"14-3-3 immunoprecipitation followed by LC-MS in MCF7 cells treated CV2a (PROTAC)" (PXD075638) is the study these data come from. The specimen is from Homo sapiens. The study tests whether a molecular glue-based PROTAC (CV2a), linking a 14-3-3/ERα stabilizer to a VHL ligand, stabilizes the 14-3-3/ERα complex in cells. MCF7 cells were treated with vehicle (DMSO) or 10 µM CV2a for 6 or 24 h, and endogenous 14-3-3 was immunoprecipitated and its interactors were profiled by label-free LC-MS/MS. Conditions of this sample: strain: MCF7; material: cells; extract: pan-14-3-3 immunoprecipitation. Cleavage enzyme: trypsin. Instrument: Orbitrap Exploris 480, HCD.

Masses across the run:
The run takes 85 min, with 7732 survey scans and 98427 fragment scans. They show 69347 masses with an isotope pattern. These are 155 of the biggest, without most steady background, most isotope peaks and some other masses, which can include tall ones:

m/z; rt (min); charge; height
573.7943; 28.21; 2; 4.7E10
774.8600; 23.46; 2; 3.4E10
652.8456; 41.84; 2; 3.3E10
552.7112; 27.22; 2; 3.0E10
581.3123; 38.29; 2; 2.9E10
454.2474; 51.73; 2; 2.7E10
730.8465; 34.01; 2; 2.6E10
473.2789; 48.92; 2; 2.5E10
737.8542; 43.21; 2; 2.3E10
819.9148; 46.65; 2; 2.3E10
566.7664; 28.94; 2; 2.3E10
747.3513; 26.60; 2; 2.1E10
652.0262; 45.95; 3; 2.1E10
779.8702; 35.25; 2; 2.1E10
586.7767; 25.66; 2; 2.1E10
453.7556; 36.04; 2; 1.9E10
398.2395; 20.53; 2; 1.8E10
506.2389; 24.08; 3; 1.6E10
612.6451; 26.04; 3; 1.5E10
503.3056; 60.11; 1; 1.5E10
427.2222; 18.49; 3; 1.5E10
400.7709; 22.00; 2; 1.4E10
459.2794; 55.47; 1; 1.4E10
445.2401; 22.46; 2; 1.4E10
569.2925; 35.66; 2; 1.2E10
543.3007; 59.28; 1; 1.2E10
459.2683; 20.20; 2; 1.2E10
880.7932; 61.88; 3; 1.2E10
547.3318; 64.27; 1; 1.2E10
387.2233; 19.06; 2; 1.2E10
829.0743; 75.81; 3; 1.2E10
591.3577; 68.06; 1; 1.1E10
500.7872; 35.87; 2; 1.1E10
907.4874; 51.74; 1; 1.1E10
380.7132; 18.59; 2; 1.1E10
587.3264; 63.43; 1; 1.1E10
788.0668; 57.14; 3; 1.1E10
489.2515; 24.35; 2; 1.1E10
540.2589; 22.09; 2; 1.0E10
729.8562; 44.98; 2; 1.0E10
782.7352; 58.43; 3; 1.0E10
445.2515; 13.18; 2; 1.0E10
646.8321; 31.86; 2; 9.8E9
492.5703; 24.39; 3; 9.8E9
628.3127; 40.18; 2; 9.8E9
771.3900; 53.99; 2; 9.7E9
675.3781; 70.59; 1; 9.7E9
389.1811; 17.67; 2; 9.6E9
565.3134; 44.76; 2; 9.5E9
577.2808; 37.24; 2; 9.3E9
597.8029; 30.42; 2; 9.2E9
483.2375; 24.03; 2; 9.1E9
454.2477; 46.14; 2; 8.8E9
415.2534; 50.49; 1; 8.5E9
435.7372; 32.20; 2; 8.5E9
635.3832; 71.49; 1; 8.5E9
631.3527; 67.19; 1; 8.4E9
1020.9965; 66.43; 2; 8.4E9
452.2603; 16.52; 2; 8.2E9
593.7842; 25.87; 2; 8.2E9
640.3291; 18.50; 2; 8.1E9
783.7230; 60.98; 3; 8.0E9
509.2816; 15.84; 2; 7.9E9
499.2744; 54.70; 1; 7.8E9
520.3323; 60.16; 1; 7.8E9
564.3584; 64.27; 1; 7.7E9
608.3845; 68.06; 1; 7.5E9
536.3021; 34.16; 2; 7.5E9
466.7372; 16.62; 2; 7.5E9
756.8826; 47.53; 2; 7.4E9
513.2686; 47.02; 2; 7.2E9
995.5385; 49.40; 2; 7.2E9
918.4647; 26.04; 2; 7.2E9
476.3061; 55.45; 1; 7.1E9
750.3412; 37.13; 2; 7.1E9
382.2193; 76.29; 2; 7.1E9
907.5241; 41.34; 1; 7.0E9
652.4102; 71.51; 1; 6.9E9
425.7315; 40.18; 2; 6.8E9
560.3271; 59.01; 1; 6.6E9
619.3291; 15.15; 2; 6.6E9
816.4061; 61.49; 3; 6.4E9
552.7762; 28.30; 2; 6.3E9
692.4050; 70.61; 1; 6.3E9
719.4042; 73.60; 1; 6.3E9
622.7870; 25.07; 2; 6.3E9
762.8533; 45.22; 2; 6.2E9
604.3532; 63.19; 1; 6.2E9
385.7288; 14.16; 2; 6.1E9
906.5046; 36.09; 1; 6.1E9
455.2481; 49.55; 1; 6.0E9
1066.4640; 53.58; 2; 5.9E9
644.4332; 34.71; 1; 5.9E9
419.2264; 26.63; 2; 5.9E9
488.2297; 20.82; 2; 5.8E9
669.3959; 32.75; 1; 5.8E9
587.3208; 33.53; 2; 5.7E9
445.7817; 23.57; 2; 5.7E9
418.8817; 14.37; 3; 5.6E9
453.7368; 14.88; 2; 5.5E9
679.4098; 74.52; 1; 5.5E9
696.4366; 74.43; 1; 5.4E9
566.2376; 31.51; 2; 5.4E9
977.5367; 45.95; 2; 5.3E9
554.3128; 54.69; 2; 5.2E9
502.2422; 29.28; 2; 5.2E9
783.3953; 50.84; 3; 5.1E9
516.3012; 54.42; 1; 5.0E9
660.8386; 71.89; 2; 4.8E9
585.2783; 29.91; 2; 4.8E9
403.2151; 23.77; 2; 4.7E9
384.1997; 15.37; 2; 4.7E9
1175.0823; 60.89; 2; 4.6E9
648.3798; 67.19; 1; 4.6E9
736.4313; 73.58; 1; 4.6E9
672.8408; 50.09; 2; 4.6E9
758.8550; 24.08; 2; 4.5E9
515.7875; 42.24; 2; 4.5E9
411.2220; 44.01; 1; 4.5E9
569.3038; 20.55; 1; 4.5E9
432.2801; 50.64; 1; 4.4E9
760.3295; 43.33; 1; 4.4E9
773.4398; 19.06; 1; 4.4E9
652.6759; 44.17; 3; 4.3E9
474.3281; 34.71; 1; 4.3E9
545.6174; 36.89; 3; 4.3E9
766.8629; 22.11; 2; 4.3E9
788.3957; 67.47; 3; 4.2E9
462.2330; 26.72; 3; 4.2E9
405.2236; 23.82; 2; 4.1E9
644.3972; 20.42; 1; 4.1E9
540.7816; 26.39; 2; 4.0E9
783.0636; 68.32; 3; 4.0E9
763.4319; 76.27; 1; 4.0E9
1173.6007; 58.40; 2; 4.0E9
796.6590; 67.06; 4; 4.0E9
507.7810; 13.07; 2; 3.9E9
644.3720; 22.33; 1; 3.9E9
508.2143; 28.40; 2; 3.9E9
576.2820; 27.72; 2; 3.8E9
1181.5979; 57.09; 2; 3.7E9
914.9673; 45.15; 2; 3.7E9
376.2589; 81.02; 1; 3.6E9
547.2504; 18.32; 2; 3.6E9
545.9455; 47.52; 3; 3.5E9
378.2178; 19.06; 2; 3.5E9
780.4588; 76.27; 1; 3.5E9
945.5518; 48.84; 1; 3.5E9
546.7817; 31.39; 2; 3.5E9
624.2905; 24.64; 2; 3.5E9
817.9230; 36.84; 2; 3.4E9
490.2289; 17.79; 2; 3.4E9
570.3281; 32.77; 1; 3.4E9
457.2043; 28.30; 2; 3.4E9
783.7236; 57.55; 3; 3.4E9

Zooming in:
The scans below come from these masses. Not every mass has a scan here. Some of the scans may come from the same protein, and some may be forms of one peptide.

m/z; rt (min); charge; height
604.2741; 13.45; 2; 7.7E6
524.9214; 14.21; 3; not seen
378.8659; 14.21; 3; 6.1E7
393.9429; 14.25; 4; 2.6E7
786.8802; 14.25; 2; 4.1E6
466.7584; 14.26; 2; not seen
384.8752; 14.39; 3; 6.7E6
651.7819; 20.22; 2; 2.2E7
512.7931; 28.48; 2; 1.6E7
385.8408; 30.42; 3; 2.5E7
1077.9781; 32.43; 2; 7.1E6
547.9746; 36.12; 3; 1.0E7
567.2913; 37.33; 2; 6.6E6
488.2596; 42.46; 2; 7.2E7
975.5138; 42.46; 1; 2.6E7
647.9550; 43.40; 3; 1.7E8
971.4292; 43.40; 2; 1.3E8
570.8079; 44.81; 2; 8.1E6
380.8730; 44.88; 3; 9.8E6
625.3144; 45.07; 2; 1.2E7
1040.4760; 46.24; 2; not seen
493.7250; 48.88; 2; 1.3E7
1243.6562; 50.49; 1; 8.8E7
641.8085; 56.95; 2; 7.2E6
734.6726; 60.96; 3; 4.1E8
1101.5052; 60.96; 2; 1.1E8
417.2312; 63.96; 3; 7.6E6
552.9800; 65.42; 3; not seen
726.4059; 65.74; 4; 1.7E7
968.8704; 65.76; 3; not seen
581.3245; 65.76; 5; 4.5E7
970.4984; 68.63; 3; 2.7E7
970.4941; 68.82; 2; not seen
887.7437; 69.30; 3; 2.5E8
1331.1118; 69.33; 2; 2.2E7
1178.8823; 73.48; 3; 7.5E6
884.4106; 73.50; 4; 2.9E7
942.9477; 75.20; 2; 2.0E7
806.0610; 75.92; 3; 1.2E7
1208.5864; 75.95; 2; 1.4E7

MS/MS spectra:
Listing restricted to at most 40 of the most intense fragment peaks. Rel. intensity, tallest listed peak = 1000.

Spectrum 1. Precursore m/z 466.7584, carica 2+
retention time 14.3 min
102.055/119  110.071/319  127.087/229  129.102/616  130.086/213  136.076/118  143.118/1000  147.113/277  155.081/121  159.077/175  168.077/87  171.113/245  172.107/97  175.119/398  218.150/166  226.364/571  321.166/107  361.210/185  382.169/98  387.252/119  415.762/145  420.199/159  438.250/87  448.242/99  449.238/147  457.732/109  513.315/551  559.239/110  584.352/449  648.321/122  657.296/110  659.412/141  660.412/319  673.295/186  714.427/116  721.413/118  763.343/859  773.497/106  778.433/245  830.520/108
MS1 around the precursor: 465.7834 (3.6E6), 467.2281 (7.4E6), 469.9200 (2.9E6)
Proposed peptide: GPGHAPLQR 0.99
Source protein: Protein FAM83G (FAM83G, A6ND36)
Fragment matches: H immonium 110.071, a2+ 127.087, b2+ 155.081, y1+ 175.119, y6++ 361.210, b5+ 420.199, y8++ 438.250, y4+ 513.315, y5+ 584.352, y6+ 721.413, y7+ 778.433

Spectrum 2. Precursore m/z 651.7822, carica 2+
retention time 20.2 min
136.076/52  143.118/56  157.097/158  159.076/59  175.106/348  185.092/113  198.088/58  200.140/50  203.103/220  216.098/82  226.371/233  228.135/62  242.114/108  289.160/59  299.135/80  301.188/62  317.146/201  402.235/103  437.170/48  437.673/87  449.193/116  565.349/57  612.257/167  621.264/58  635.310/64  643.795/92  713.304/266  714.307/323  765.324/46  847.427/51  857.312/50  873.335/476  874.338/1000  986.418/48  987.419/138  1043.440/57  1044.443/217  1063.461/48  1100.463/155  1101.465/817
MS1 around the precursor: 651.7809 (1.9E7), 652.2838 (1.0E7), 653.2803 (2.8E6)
Proposed peptide: TTGGIC[Carbamidomethyl]TYC[Carbamidomethyl]NR 0.99
Source protein: Zinc finger protein 185 (ZNF185, O15231)
Fragment matches: Y immonium 136.076, a2+ 175.106, b2-H2O+ 185.092, internal TGG-H2O 198.088, b2+ 203.103, internal TGG 216.098, internal GGI 228.135, b3-H2O+ 242.114, y2+ 289.160, b4-H2O+ 299.135, b4+ 317.146, y6++ 437.170, y3+ 449.193, y4+ 612.257, y5+ 713.304, y6+ 873.335, y7+ 986.418, y8+ 1043.440, y9+ 1100.463

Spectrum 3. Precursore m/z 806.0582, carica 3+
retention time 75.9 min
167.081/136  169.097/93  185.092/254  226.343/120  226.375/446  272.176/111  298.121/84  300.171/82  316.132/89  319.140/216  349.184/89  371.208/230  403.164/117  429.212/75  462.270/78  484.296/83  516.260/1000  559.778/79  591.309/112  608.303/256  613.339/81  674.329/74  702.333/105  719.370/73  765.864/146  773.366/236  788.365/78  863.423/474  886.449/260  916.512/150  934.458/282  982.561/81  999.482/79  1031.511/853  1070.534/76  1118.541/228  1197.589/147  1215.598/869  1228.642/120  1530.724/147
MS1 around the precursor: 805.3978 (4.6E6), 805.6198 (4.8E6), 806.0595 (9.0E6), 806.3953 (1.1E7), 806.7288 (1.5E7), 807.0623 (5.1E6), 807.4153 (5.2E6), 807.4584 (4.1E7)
Proposed peptide: AIWIEC[Carbamidomethyl]LPSMPSPAGSQELSSR 0.99
Source protein: Zinc finger protein 185 (ZNF185, O15231)
Fragment matches: internal PS-H2O 167.081, internal PA 169.097, internal PS 185.092, internal IW-CO 272.176, internal PSM-H2O 298.121, internal IW 300.171, internal PSM 316.132, y3+ 349.184, b3+ 371.208, internal IEC[Carbamidomethyl] 403.164, internal WIE 429.212, y4+ 462.270, b4+ 484.296, y10++ 516.260, y11++ 559.778, y5+ 591.309, y12++ 608.303, b5+ 613.339, y6+ 719.370, y15++ 765.864, b6+ 773.366, y8+ 863.423, b7+ 886.449, y9+ 934.458, y10+ 1031.511, b9+ 1070.534, y11+ 1118.541, y12-H2O+ 1197.589, y12+ 1215.598, y15+ 1530.724

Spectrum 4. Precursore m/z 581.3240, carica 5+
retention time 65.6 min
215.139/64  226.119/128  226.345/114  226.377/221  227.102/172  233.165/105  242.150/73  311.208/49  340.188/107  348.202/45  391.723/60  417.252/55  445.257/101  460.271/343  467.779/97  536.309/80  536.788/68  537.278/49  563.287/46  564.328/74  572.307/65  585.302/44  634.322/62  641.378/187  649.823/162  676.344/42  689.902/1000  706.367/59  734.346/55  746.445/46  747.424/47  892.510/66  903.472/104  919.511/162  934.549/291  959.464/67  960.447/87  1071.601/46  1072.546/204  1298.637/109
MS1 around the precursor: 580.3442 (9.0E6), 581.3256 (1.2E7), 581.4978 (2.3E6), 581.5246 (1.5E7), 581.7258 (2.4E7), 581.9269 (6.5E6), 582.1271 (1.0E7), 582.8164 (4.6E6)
Proposed peptide: GPALAEHPGELPELLPPIHPGLLHLER 0.90
Source protein: Protein FAM83G (FAM83G, A6ND36)
Fragment matches: b3+ 226.119, internal PE 227.102, internal ELP 340.188, internal PIH 348.202, internal PPIH 445.257, y12+++ 460.271, y8++ 467.779, y9++ 536.309, y4-NH3+ 537.278, b12++ 585.302, y11++ 641.378, b13++ 649.823, b7+ 676.344, y12++ 689.902, b14++ 706.367, y13++ 746.445, y8+ 934.549, b10+ 959.464, y9+ 1071.601, b11+ 1072.546, b13+ 1298.637

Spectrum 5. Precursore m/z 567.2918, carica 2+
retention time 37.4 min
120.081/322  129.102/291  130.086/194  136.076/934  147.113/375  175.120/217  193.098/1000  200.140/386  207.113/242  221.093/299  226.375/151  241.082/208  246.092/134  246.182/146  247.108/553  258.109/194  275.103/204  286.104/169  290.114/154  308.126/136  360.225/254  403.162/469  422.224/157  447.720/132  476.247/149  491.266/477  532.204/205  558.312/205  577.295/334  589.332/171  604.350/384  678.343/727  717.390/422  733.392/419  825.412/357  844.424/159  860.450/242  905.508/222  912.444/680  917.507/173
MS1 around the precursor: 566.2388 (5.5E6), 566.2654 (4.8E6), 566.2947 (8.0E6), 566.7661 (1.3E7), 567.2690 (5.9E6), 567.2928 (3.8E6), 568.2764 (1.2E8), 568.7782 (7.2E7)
Proposed peptide: DTSIQEVVSR 0.80
Source protein: MAP7 domain-containing protein 3 (MAP7D3, Q8IWC1), if the peptide is right
Fragment matches: y1+ 175.120, b3-H2O+ 286.104, y5+ 589.332, y6+ 717.390, y8+ 917.507

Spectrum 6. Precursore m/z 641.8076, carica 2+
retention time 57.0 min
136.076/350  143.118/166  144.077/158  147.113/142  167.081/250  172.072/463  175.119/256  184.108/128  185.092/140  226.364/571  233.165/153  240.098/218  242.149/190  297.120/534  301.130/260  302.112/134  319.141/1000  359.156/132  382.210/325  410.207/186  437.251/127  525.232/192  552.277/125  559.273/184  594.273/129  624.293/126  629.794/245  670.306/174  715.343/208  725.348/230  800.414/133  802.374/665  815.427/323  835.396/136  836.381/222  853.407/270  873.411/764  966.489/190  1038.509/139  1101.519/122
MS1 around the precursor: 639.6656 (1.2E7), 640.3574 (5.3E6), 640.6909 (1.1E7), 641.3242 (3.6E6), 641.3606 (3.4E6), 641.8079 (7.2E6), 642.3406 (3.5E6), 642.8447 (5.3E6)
Proposed peptide: [Gln->pyro-Glu]-QQGLASYDYVR 0.99
Source protein: Plectin (PLEC, Q15149)
Fragment matches: Y immonium 136.076, y1+ 175.119, b2+ 240.098, internal GLA 242.149, b3+ 297.120, a4+ 382.210, b4+ 410.207, y3+ 437.251, y4+ 552.277, y5+ 715.343, y6+ 802.374, y7+ 873.411

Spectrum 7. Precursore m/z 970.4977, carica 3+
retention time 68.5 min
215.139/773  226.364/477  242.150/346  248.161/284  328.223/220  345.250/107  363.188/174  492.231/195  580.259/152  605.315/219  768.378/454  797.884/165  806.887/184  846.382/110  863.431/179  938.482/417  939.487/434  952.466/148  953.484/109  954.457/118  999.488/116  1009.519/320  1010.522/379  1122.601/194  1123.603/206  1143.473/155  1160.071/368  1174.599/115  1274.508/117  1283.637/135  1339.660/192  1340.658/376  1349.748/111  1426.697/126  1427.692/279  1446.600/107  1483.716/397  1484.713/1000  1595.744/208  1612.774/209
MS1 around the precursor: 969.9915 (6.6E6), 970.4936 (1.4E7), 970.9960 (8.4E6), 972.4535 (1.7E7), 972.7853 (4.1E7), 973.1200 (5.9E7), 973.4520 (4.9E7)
Proposed peptide: not identified

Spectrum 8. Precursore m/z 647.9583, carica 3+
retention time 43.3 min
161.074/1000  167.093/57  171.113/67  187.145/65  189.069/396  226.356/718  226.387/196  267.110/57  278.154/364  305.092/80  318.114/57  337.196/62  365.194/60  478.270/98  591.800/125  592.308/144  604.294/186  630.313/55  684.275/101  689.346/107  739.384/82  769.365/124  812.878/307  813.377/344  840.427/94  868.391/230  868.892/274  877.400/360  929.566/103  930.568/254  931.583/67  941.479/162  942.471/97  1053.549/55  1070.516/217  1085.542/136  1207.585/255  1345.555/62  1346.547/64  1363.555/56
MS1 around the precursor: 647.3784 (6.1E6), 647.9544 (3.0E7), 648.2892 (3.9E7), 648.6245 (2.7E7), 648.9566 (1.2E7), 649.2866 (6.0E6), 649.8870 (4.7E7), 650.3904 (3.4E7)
Proposed peptide: GMESC[Carbamidomethyl]GIHETTFNSIMK 0.99
Source protein: Actin, cytoplasmic 2 (ACTG1, P63261) (or a close relative)
Fragment matches: a2+ 161.074, internal GI 171.113, b2+ 189.069, internal HE 267.110, y2+ 278.154, internal SC[Carbamidomethyl]G 305.092, b3+ 318.114, y4+ 478.270, y5+ 592.308, y10++ 604.294, y12++ 689.346, y6+ 739.384, y13++ 769.365, y14++ 812.878, y14++ isotope 813.377, y7+ 840.427, y15-H2O++ 868.391, y15-NH3++ 868.892, y15++ 877.400, y8+ 941.479, y9+ 1070.516, y10+ 1207.585

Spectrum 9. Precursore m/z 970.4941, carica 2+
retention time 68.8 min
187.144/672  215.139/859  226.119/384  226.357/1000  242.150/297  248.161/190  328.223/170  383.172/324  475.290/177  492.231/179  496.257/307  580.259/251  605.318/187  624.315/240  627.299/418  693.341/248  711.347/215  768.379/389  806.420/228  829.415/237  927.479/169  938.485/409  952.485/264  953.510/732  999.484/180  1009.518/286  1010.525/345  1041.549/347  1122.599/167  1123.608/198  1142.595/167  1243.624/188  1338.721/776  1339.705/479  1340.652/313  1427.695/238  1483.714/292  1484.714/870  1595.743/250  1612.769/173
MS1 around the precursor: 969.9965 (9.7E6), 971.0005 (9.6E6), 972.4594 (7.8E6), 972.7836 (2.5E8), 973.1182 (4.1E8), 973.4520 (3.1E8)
Proposed peptide: unidentified

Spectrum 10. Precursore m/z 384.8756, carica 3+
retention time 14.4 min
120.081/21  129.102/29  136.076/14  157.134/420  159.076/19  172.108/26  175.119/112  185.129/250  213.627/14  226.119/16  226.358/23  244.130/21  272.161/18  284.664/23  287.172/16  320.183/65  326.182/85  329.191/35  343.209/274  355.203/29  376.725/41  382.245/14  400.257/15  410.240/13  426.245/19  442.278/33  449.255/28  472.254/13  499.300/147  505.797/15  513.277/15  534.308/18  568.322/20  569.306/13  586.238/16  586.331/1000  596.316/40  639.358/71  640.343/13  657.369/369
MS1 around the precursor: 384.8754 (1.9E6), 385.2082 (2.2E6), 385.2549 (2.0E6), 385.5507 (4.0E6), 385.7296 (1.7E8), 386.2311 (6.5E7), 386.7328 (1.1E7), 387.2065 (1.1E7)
Proposed peptide: SLRDPASPPGR 0.90
Source protein: DENN domain-containing protein 4B (DENND4B, O75064)
Fragment matches: y1+ 175.119, y4++ 213.627, y3+ 329.191, y4+ 426.245, b4+ 472.254, y5+ 513.277, b5+ 569.306, b6+ 640.343
Apparently also in the isolation window: LASGVPAR/2 at m/z 385.73, with b2+ 185.129, b3+ 272.161, y3+ 343.209, y4+ 442.278, y5+ 499.300, y6+ 586.331, y7+ 657.369

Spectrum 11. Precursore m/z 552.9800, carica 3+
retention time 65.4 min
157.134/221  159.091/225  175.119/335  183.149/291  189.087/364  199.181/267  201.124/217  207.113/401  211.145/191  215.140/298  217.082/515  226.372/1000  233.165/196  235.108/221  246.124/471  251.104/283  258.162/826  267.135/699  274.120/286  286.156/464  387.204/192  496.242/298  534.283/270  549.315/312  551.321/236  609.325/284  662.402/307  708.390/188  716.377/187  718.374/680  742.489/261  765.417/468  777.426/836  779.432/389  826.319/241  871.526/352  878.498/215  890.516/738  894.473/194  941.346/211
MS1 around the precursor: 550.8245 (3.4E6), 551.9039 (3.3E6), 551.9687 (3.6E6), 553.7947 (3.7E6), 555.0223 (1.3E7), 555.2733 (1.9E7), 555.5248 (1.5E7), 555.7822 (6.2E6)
Proposed peptide: DKPPLVELGVLYEGK 0.90
Source protein: DENN domain-containing protein 4B (DENND4B, O75064)
Fragment matches: y4+ 496.242, b5+ 551.321, y5+ 609.325, y6+ 708.390, y7+ 765.417, b7+ 779.432, y8+ 878.498

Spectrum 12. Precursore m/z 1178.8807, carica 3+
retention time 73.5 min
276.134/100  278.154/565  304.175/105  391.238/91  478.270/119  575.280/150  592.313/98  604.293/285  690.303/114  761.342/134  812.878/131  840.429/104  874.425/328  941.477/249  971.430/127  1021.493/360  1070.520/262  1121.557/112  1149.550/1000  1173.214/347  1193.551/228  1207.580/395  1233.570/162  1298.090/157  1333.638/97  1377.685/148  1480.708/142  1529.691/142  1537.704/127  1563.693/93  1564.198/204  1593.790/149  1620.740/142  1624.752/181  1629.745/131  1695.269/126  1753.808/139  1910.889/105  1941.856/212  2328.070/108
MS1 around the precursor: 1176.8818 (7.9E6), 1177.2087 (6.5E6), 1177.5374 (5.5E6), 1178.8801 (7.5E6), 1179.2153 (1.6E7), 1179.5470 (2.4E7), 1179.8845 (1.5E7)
Relative to scan 8, this peptide measures about 1592.77 Da heavier. Shared peaks include that scan's y4+, y5+, y7+, y8+, y9+, y10+, y10++ and y14++. Shifted by that mass: that scan's b3+ to 1910.889 (b16+ here).
Proposed peptide: FRC[Carbamidomethyl]PEALFQPSFLGMESC[Carbamidomethyl]GIHETTFNSIMK 0.99
Source protein: Actin, cytoplasmic 2 (ACTG1, P63261) (or a close relative)
Fragment matches: internal FQ 276.134, y2+ 278.154, b2+ 304.175, y3+ 391.238, y4+ 478.270, b9++ 575.280, y5+ 592.313, y10++ 604.293, b5+ 690.303, b6+ 761.342, y14++ 812.878, y7+ 840.429, b7+ 874.425, y8+ 941.477, y17++ 971.430, b8+ 1021.493, y9+ 1070.520, a9+ 1121.557, b9+ 1149.550, parent-NH3+++ 1173.214, y21++ 1193.551, y10+ 1207.580, b11+ 1333.638, y12+ 1377.685, b12+ 1480.708, y13+ 1537.704, b27-H2O++ 1563.693, b27-NH3++ 1564.198, b13+ 1593.790, b28-NH3++ 1620.740, y14+ 1624.752, b16+ 1910.889, y17+ 1941.856, b20+ 2328.070

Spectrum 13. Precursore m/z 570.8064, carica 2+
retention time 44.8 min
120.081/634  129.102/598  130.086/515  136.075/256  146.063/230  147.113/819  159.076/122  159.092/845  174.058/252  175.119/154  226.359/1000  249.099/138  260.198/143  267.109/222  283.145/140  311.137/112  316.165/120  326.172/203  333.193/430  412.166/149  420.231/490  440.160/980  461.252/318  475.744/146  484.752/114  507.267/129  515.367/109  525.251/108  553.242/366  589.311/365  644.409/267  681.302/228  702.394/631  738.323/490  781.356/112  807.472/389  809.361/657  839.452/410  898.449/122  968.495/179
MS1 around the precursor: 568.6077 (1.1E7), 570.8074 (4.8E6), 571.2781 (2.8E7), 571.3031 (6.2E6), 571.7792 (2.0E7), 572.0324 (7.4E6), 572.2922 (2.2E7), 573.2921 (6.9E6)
Proposed peptide: DAFYEVLKR 0.90
Source protein: Protein FAM83G (FAM83G, A6ND36)
Fragment matches: F immonium 120.081, Y immonium 136.075, a2+ 159.076, y1+ 175.119, y4+ 515.367, y5+ 644.409, y6+ 807.472

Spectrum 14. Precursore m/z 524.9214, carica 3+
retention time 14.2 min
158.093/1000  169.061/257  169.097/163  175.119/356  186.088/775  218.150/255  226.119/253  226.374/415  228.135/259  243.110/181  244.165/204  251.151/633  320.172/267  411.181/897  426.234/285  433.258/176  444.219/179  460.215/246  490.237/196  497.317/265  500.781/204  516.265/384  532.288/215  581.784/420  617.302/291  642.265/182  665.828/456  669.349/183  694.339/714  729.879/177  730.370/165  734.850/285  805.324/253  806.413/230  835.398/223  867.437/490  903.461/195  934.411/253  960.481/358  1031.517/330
Proposed peptide: NAGPAMAGPHHWQAK 0.99
Source protein: Protein FAM83G (FAM83G, A6ND36)
Fragment matches: a2+ 158.093, b2-NH3+ 169.061, internal PA 169.097, b2+ 186.088, y2+ 218.150, internal AGP 226.119, b3+ 243.110, y12+++ 444.219, y9++ 516.265, y4+ 532.288, y10++ 581.784, y11++ 617.302, y12++ 665.828, y5+ 669.349, y13++ 694.339, y6+ 806.413, y7+ 903.461, y8+ 960.481, y9+ 1031.517

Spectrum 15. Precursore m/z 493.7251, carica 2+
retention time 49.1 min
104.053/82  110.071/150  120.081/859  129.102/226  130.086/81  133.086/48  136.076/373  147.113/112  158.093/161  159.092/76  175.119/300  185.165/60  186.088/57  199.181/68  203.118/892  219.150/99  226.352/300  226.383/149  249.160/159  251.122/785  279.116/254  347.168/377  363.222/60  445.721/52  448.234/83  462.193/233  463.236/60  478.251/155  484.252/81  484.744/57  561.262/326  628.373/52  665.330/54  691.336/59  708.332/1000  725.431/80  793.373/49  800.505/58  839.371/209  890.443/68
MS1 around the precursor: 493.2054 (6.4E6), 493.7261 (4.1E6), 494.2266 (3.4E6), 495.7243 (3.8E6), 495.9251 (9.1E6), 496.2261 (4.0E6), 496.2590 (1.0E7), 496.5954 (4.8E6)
Proposed peptide: FMFVDGDR 0.99
Source protein: Protein FAM83G (FAM83G, A6ND36)
Fragment matches: M immonium 104.053, F immonium 120.081, y1-NH3+ 158.093, y1+ 175.119, a2+ 251.122, b2+ 279.116, y3+ 347.168, y4+ 462.193, y5+ 561.262, y6+ 708.332, y7+ 839.371

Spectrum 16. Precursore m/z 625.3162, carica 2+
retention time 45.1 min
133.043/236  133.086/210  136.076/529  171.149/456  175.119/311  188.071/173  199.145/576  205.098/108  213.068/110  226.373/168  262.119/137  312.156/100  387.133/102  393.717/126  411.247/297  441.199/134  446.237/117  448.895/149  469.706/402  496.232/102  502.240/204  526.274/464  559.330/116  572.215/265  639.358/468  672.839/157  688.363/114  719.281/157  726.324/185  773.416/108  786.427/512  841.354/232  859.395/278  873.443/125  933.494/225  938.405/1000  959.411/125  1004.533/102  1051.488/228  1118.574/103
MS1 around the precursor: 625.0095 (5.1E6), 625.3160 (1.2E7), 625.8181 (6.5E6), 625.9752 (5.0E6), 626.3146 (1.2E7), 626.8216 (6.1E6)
Proposed peptide: VVLPDEVC[Carbamidomethyl]YR 0.99
Source protein: DENN domain-containing protein 4B (DENND4B, O75064)
Fragment matches: C(cam) immonium 133.043, Y immonium 136.076, a2+ 171.149, y1+ 175.119, b2+ 199.145, internal PDEV 441.199, y7++ 469.706, y5+ 726.324, y6+ 841.354, y7+ 938.405, y8+ 1051.488

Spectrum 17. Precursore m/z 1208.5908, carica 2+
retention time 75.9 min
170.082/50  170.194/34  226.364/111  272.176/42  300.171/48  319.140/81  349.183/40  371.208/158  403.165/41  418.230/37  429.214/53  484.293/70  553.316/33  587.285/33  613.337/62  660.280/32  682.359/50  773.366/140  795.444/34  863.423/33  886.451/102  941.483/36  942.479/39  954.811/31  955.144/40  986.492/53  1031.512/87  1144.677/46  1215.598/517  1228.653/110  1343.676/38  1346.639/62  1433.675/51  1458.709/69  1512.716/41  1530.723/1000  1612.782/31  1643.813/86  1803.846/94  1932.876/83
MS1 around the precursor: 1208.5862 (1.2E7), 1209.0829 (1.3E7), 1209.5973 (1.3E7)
Same neutral mass as scan 3, at another charge and at about the same time. Recurring here: that scan's b5+, b6+, b7+, y3+, y8+, y10+, y12+ and y15+.
Proposed peptide: AIWIEC[Carbamidomethyl]LPSMPSPAGSQELSSR 0.99
Source protein: Zinc finger protein 185 (ZNF185, O15231)
Fragment matches: internal IW-CO 272.176, internal IW 300.171, y3+ 349.183, b3+ 371.208, internal IEC[Carbamidomethyl] 403.165, internal WIE 429.214, b4+ 484.293, b5+ 613.337, b6+ 773.366, y8+ 863.423, b7+ 886.451, y10+ 1031.512, y12+ 1215.598, y13+ 1346.639, y14+ 1433.675, y15-H2O+ 1512.716, y15+ 1530.723, y16+ 1643.813, y17+ 1803.846, y18+ 1932.876

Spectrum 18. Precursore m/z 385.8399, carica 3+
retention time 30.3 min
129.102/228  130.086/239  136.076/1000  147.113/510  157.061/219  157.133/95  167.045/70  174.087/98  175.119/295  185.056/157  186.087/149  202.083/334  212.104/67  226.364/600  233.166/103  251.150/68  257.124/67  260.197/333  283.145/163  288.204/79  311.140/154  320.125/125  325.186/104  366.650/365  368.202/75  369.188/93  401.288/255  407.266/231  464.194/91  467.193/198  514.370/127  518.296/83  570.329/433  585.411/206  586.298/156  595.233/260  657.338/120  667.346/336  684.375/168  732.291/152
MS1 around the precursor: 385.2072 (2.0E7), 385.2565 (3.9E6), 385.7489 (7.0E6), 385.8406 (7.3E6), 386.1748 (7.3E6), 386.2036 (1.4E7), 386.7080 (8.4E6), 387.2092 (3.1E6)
Proposed peptide: YFLHMC[Carbamidomethyl]ER 0.99
Source protein: Protein FAM83G (FAM83G, A6ND36)
Fragment matches: Y immonium 136.076, y1+ 175.119, a2+ 283.145, b2+ 311.140, y5++ 366.650, y3+ 464.194, y4+ 595.233, y5+ 732.291

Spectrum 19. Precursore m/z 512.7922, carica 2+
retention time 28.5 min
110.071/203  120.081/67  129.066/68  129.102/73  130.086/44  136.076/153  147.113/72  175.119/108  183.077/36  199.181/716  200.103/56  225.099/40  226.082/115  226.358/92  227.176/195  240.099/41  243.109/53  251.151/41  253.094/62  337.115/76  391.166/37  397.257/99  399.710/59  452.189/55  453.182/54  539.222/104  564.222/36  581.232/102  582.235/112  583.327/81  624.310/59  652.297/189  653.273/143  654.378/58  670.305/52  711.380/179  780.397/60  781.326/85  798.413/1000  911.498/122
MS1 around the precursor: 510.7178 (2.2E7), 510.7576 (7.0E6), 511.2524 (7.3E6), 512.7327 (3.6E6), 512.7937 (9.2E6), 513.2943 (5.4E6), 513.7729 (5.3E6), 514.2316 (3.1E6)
Proposed peptide: LLQADSHIK 0.60
Source protein: Probable E3 ubiquitin-protein ligase HERC6 (HERC6, Q8IVU3), if the peptide is right
Fragment matches: H immonium 110.071, y1-H2O+ 129.102, y1-NH3+ 130.086, y1+ 147.113, a2+ 199.181, internal QA 200.103, internal SH 225.099, b2+ 227.176, internal HI 251.151, y3+ 397.257, y7++ 399.710, y7-H2O+ 780.397, y7+ 798.413, y8+ 911.498

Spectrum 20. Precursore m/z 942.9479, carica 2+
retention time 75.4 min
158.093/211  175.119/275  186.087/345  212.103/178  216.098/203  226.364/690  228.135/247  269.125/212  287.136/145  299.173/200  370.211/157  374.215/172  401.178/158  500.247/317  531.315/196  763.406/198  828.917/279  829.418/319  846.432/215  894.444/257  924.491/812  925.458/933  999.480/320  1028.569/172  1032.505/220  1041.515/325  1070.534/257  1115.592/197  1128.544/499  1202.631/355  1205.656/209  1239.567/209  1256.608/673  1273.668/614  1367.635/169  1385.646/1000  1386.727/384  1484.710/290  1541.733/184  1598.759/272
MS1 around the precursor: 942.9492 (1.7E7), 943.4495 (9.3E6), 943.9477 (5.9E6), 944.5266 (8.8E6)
Proposed peptide: NATNVEQSFMTMAAEIK 0.90
Source protein: Ras-related protein Rab-1A (RAB1A, P62820)
Fragment matches: a2+ 158.093, b2+ 186.087, internal TN 216.098, b3-H2O+ 269.125, b3+ 287.136, b4+ 401.178, b5+ 500.247, y5+ 531.315, y7+ 763.406, y8+ 894.444, y9+ 1041.515, y10+ 1128.544, y11-NH3+ 1239.567, y11+ 1256.608, y12-H2O+ 1367.635, y12+ 1385.646, y13+ 1484.710, y14+ 1598.759

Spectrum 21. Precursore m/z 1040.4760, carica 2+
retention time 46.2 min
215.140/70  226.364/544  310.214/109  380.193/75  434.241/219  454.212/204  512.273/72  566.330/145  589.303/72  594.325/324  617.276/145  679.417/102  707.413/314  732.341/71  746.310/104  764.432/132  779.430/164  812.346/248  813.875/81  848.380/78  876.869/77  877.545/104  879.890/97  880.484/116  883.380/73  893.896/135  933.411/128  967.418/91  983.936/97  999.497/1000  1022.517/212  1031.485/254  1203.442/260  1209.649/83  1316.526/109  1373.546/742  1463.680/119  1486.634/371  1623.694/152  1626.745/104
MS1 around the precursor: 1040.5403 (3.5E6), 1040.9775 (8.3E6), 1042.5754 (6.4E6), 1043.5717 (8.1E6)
Proposed peptide: ITLEHLGIC[Carbamidomethyl]C[Carbamidomethyl]HEYC[Carbamidomethyl]FK 0.99
Source protein: Zinc finger protein 185 (ZNF185, O15231)
Fragment matches: b2+ 215.140, b3-H2O+ 310.214, internal LEH 380.193, y3+ 454.212, a5+ 566.330, b5+ 594.325, y4+ 617.276, a6+ 679.417, b6+ 707.413, b12++ 732.341, b7+ 764.432, y12++ 812.346, b13++ 813.875, y13++ 876.869, y6+ 883.380, b14++ 893.896, y14++ 933.411, b15++ 967.418, y15++ 983.936, y8+ 1203.442, y9+ 1316.526, y10+ 1373.546, b12+ 1463.680, y11+ 1486.634, y12+ 1623.694, b13+ 1626.745

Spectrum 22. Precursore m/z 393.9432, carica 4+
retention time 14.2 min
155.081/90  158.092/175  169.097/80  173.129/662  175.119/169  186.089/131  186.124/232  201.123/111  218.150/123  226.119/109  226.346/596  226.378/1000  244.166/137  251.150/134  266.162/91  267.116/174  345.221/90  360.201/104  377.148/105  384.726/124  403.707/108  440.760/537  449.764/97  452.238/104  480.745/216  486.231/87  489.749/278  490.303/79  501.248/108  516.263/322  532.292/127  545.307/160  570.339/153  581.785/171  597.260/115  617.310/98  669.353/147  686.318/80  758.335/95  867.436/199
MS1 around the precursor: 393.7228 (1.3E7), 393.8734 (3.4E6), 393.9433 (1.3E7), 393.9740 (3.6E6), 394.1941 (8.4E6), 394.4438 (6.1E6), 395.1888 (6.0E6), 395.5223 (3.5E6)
Same neutral mass as scan 14, in a different charge state and at about the same time. Shared peaks include that scan's b2+, y2+, y4+, y5+, y9++, y10++ and y11++.
Proposed peptide: NAGPAMAGPHHWQAK 0.99
Source protein: Protein FAM83G (FAM83G, A6ND36)
Fragment matches: a2+ 158.092, b2+ 186.089, y2-NH3+ 201.123, y2+ 218.150, internal AGP 226.119, y6++ 403.707, y7++ 452.238, y8++ 480.745, y9++ 516.263, y4+ 532.292, y10++ 581.785, y11++ 617.310, y5+ 669.353, internal PHHWQ 686.318

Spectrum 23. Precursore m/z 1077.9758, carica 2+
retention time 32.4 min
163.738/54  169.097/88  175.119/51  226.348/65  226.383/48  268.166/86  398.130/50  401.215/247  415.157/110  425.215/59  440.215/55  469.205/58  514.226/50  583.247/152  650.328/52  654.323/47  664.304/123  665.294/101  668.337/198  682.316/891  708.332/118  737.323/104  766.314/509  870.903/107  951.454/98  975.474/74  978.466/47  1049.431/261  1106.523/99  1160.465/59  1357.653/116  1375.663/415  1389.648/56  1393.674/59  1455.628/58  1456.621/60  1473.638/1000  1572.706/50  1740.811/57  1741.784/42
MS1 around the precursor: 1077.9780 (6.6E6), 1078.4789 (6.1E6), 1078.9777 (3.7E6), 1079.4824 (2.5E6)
Proposed peptide: GGQGDPAVPAQQPADPST[Phospho]PER 0.65; alternatively GGQGDPAVPAQQPADPS[Phospho]TPER 0.25
Source protein: Zinc finger protein 185 (ZNF185, O15231)
Fragment matches, taking the likeliest candidate: internal PA 169.097, y1+ 175.119, internal PAV 268.166, b5-NH3+ 398.130, y3+ 401.215, b5+ 415.157, internal PAQQ 425.215, b7+ 583.247, a8+ 654.323, b8-H2O+ 664.304, b8-NH3+ 665.294, y6-H3PO4+ 668.337, b8+ 682.316, y13++ 737.323, y6+ 766.314, y16++ 870.903, y9-H3PO4+ 951.454, b11+ 978.466, y9+ 1049.431, b12+ 1106.523, y10-NH3+ 1160.465, y13-H3PO4+ 1375.663, b15+ 1389.648, y13-H2O+ 1455.628, y13-NH3+ 1456.621, y13+ 1473.638, y14+ 1572.706, y16+ 1740.811

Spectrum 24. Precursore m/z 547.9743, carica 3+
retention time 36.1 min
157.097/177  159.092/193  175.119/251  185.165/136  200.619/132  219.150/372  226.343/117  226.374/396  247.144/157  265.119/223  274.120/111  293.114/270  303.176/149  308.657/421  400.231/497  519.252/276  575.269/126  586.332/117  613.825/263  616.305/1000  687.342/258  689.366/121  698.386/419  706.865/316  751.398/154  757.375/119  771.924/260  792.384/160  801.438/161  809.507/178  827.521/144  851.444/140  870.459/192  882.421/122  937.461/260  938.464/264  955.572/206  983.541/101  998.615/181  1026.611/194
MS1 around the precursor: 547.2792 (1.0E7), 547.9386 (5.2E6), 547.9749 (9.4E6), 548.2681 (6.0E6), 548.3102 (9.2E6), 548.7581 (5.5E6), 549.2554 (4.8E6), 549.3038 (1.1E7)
Proposed peptide: VFLRPLTQAPSEGAR 0.99
Source protein: DENN domain-containing protein 4B (DENND4B, O75064)
Fragment matches: y1+ 175.119, a2+ 219.150, b2+ 247.144, y3+ 303.176, y6++ 308.657, y5+ 519.252, y6+ 616.305, y7+ 687.342, y13++ 698.386, y14++ 771.924, b7-H2O+ 809.507, b7+ 827.521, b8+ 955.572, a9+ 998.615, b9+ 1026.611

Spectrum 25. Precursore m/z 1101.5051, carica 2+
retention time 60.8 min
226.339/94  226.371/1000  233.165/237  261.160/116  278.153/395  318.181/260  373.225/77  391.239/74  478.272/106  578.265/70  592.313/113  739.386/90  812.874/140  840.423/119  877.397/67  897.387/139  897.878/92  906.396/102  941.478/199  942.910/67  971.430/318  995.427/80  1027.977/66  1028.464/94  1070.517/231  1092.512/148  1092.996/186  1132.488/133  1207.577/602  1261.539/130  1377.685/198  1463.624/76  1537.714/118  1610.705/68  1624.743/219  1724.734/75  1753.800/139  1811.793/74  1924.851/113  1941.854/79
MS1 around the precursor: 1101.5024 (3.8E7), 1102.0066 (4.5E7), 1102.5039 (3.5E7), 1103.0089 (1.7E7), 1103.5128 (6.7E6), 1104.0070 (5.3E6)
Against scan 8, this peptide measures about 260.14 Da heavier. The peaks in common include scan 8's y5+, y6+, y7+, y8+, y9+, y10+, y14++ and y15++. Moved by the same mass: that scan's b3+ to 578.265 (b5+ here).
Proposed peptide: FLGMESC[Carbamidomethyl]GIHETTFNSIMK 0.99
Source protein: Actin, cytoplasmic 2 (ACTG1, P63261) (or a close relative)
Fragment matches: a2+ 233.165, b2+ 261.160, y2+ 278.153, b3+ 318.181, y3-H2O+ 373.225, y3+ 391.239, y4+ 478.272, b5+ 578.265, y5+ 592.313, y6+ 739.386, y14++ 812.874, y7+ 840.423, y15++ 877.397, b16-H2O++ 897.387, b16-NH3++ 897.878, b16++ 906.396, y8+ 941.478, y16++ 942.910, y17++ 971.430, b9+ 995.427, y18++ 1027.977, b18++ 1028.464, y9+ 1070.517, parent-H2O++ 1092.512, parent-NH3++ 1092.996, b10+ 1132.488, y10+ 1207.577, b11+ 1261.539, y12+ 1377.685, b13+ 1463.624, y13+ 1537.714, b14+ 1610.705, y14+ 1624.743, b15+ 1724.734, y15+ 1753.800, b16+ 1811.793, b17+ 1924.851, y17+ 1941.854

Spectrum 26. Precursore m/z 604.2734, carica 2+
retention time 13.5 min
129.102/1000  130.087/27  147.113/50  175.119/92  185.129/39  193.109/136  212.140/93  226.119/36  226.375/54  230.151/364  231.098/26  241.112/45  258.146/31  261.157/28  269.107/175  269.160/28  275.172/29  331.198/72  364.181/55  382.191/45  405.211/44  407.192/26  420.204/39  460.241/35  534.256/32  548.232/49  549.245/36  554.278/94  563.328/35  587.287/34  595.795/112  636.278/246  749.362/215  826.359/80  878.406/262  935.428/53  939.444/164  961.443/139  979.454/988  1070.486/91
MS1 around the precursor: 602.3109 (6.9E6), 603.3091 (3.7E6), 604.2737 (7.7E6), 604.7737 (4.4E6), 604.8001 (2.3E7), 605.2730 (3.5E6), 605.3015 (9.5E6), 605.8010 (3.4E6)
Proposed peptide: HMIYEESGNK 0.99
Source protein: MAP7 domain-containing protein 3 (MAP7D3, Q8IWC1)
Fragment matches: y1-H2O+ 129.102, y1-NH3+ 130.087, y1+ 147.113, a2+ 241.112, y2+ 261.157, b2+ 269.107, b3-H2O+ 364.181, b3+ 382.191, y4+ 405.211, y5+ 534.256, y7+ 826.359, y8+ 939.444, y9+ 1070.486
Apparently also in the isolation window: TKTEISEMNR/2 at m/z 604.80, with y1+ 175.119, b2+ 230.151, b3+ 331.198, y3+ 420.204, b4+ 460.241, y4+ 549.245, y5+ 636.278, y6+ 749.362, y7+ 878.406, y8+ 979.454

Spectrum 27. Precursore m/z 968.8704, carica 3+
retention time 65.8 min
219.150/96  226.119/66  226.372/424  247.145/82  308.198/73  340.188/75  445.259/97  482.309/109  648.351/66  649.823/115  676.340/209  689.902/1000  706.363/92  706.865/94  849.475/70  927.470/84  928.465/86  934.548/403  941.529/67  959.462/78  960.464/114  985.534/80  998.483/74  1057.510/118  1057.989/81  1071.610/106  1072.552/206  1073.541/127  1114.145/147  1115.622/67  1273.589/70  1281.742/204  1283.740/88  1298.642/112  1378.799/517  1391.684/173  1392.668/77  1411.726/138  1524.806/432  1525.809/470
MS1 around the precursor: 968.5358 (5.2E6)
Proposed peptide: GPALAEHPGELPELLPPIHPGLLHLER selected as M+2 0.90
Source protein: Protein FAM83G (FAM83G, A6ND36)
Fragment matches: b3+ 226.119, internal LPP 308.198, internal ELP 340.188, internal PPIH 445.259, a7+ 648.351, b13++ 649.823, b7+ 676.340, y12++ 689.902, b14++ 706.363, b14++ isotope 706.865, y8+ 934.548, b10+ 959.462, b10+ isotope 960.464, y9+ 1071.610, b11+ 1072.552, y20++ 1114.145, y11+ 1281.742, b13+ 1298.642, y12+ 1378.799, b14+ 1411.726, b15+ 1524.806, b15+ isotope 1525.809

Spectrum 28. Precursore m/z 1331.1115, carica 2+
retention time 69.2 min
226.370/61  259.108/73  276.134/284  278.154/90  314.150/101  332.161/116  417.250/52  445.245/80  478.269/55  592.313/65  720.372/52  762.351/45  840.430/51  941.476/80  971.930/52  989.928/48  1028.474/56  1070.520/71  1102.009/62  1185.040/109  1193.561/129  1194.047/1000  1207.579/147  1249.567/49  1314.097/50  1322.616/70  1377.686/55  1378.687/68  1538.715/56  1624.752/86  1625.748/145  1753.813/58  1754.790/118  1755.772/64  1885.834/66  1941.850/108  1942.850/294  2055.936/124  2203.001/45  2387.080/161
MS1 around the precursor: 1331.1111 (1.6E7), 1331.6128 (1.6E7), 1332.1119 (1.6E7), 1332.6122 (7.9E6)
Relative to scan 25, the neutral mass is about 459.21 Da heavier. Shared peaks include that scan's y5+, y7+, y8+, y9+, y10+, y12+, y14+ and y17+. Moved by the same mass: that scan's b2+ to 720.372 (b6+ here).
Proposed peptide: FQPSFLGMESC[Carbamidomethyl]GIHETTFNSIMK 0.99
Source protein: Actin, cytoplasmic 2 (ACTG1, P63261) (or a close relative)
Fragment matches: b2-NH3+ 259.108, b2+ 276.134, y2+ 278.154, internal PSF-H2O 314.150, internal PSF 332.161, internal PSFL 445.245, y4+ 478.269, y5+ 592.313, b6+ 720.372, y7+ 840.430, y8+ 941.476, y9+ 1070.520, y21-NH3++ 1185.040, y10+ 1207.579, y12+ 1377.686, y12+ isotope 1378.687, y14+ 1624.752, y14+ isotope 1625.748, y17+ 1941.850

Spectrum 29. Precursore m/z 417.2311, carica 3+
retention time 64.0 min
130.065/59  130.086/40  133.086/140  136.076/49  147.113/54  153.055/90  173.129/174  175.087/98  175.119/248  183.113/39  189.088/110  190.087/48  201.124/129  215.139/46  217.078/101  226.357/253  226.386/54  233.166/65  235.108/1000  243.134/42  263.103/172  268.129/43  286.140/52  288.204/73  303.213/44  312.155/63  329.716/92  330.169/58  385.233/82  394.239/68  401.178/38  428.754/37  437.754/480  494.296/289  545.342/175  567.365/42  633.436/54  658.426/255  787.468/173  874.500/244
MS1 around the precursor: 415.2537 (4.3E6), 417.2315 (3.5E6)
Proposed peptide: DFLSELELKR 0.99
Source protein: Protein FAM83G (FAM83G, A6ND36)
Fragment matches: internal LS-CO 173.129, y1+ 175.119, internal LS-H2O 183.113, internal LS 201.124, internal EL-CO 215.139, a2+ 235.108, internal EL 243.134, b2+ 263.103, y2+ 303.213, y5++ 329.716, y6-H2O++ 385.233, y6++ 394.239, y7++ 437.754, y8++ 494.296, y4+ 545.342, y5+ 658.426, y6+ 787.468, y7+ 874.500

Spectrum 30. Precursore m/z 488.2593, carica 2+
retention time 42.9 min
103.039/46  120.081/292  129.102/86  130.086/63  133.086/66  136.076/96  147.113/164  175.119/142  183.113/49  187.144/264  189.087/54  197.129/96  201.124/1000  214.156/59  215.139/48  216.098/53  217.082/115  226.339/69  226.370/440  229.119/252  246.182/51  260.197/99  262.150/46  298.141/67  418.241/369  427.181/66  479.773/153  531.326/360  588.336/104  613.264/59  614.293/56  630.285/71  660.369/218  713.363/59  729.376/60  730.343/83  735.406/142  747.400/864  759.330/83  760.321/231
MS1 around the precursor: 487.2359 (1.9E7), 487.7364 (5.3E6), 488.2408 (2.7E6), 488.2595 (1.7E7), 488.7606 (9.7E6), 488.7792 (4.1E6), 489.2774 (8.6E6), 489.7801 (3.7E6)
Proposed peptide: DLSELGSVR 0.99
Source protein: Plectin (PLEC, Q15149)
Fragment matches: y1+ 175.119, internal SE-CO 189.087, a2+ 201.124, internal SE 217.082, b2+ 229.119, b3-H2O+ 298.141, y4+ 418.241, b4-H2O+ 427.181, y5+ 531.326, y6+ 660.369, y7+ 747.400

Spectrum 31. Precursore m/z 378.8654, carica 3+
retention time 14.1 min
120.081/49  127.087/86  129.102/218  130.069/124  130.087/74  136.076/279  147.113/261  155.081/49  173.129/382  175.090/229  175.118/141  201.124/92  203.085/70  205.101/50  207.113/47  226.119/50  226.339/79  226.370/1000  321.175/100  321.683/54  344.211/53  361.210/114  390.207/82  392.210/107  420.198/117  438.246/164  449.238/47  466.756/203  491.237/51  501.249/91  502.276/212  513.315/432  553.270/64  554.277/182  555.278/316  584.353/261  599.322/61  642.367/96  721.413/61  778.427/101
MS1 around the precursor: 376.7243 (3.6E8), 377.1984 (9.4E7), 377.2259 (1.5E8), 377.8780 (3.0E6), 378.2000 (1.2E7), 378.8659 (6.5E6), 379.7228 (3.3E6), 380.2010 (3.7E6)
Relative to scan 1, the neutral mass is about 202.07 Da heavier. The peaks in common include scan 1's y1+, y4+, y5+, y6+, y6++, y7+ and y8++.
Proposed peptide: MAGPGHAPLQR 0.99
Source protein: Protein FAM83G (FAM83G, A6ND36)
Fragment matches: a2+ 175.090, y1+ 175.118, b2+ 203.085, internal AGP 226.119, y6++ 361.210, y8++ 438.246, y9++ 466.756, y10++ 502.276, y4+ 513.315, y5+ 584.353, y6+ 721.413, y7+ 778.427

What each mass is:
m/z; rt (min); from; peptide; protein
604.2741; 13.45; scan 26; HMIYEESGNK; MAP7D3
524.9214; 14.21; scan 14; NAGPAMAGPHHWQAK; FAM83G
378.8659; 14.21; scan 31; MAGPGHAPLQR; FAM83G
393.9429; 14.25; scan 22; NAGPAMAGPHHWQAK; FAM83G
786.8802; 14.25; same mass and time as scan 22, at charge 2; NAGPAMAGPHHWQAK; FAM83G
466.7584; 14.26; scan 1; GPGHAPLQR; FAM83G
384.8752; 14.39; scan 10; SLRDPASPPGR; DENND4B
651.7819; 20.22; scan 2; TTGGIC[Carbamidomethyl]TYC[Carbamidomethyl]NR; ZNF185
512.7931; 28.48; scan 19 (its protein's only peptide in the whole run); LLQADSHIK (uncertain); HERC6, if the peptide is right (rests on one peptide)
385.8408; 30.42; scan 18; YFLHMC[Carbamidomethyl]ER; FAM83G
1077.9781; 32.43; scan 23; GGQGDPAVPAQQPADPST[Phospho]PER (site uncertain); ZNF185
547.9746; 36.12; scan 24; VFLRPLTQAPSEGAR; DENND4B
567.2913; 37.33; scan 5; DTSIQEVVSR (uncertain); MAP7D3, if the peptide is right
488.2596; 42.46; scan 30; DLSELGSVR; PLEC
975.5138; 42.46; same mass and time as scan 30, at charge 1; DLSELGSVR; PLEC
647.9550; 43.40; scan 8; GMESC[Carbamidomethyl]GIHETTFNSIMK; ACTG1 (or a close relative)
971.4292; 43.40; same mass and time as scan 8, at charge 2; GMESC[Carbamidomethyl]GIHETTFNSIMK; ACTG1 (or a close relative)
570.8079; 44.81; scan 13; DAFYEVLKR; FAM83G
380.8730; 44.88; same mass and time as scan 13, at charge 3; DAFYEVLKR; FAM83G
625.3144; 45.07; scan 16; VVLPDEVC[Carbamidomethyl]YR; DENND4B
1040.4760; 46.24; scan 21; ITLEHLGIC[Carbamidomethyl]C[Carbamidomethyl]HEYC[Carbamidomethyl]FK; ZNF185
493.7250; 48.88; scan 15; FMFVDGDR; FAM83G
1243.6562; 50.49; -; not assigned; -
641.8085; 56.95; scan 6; [Gln->pyro-Glu]-QQGLASYDYVR; PLEC
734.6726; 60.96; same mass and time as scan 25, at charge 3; FLGMESC[Carbamidomethyl]GIHETTFNSIMK; ACTG1 (or a close relative)
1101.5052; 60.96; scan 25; FLGMESC[Carbamidomethyl]GIHETTFNSIMK; ACTG1 (or a close relative)
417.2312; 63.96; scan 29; DFLSELELKR; FAM83G
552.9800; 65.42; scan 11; DKPPLVELGVLYEGK; DENND4B
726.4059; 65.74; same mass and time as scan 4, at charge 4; GPALAEHPGELPELLPPIHPGLLHLER; FAM83G
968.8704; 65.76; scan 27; GPALAEHPGELPELLPPIHPGLLHLER selected as M+2; FAM83G
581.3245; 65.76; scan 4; GPALAEHPGELPELLPPIHPGLLHLER; FAM83G
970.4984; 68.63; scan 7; not assigned; -
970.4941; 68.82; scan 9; not assigned; -
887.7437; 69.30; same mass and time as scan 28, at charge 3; FQPSFLGMESC[Carbamidomethyl]GIHETTFNSIMK; ACTG1 (or a close relative)
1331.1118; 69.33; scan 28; FQPSFLGMESC[Carbamidomethyl]GIHETTFNSIMK; ACTG1 (or a close relative)
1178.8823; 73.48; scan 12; FRC[Carbamidomethyl]PEALFQPSFLGMESC[Carbamidomethyl]GIHETTFNSIMK; ACTG1 (or a close relative)
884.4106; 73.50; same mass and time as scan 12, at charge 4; FRC[Carbamidomethyl]PEALFQPSFLGMESC[Carbamidomethyl]GIHETTFNSIMK; ACTG1 (or a close relative)
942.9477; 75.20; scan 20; NATNVEQSFMTMAAEIK; RAB1A
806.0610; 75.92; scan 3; AIWIEC[Carbamidomethyl]LPSMPSPAGSQELSSR; ZNF185
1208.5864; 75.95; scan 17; AIWIEC[Carbamidomethyl]LPSMPSPAGSQELSSR; ZNF185

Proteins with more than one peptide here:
- Scans 1, 4, 13, 14, 15, 18, 22, 27, 29 and 31: 8 peptides of Protein FAM83G (FAM83G, A6ND36). These scans cover residues 44-52, 57-66, 214-221, 258-265, 378-404, 546-556 and 733-747 of its 823 residues.
- Scans 2, 3, 17, 21 and 23: 4 peptides of Zinc finger protein 185 (ZNF185, O15231). These scans cover residues 257-278, 430-450, 624-634 and 642-657 of its 689 residues.
- Scans 6 and 30: 2 peptides of Plectin (PLEC, Q15149). These scans cover residues 3477-3485 and 3771-3781 of its 4684 residues.
- Scans 8, 12, 25 and 28: 4 peptides of Actin, cytoplasmic 2 (ACTG1, P63261). These scans cover residues 255-284 of its 375 residues. Each could also come from a close relative.
- Scans 10, 11, 16 and 24: 4 peptides of DENN domain-containing protein 4B (DENND4B, O75064). These scans cover residues 98-112, 583-597, 808-817 and 947-957 of its 1496 residues.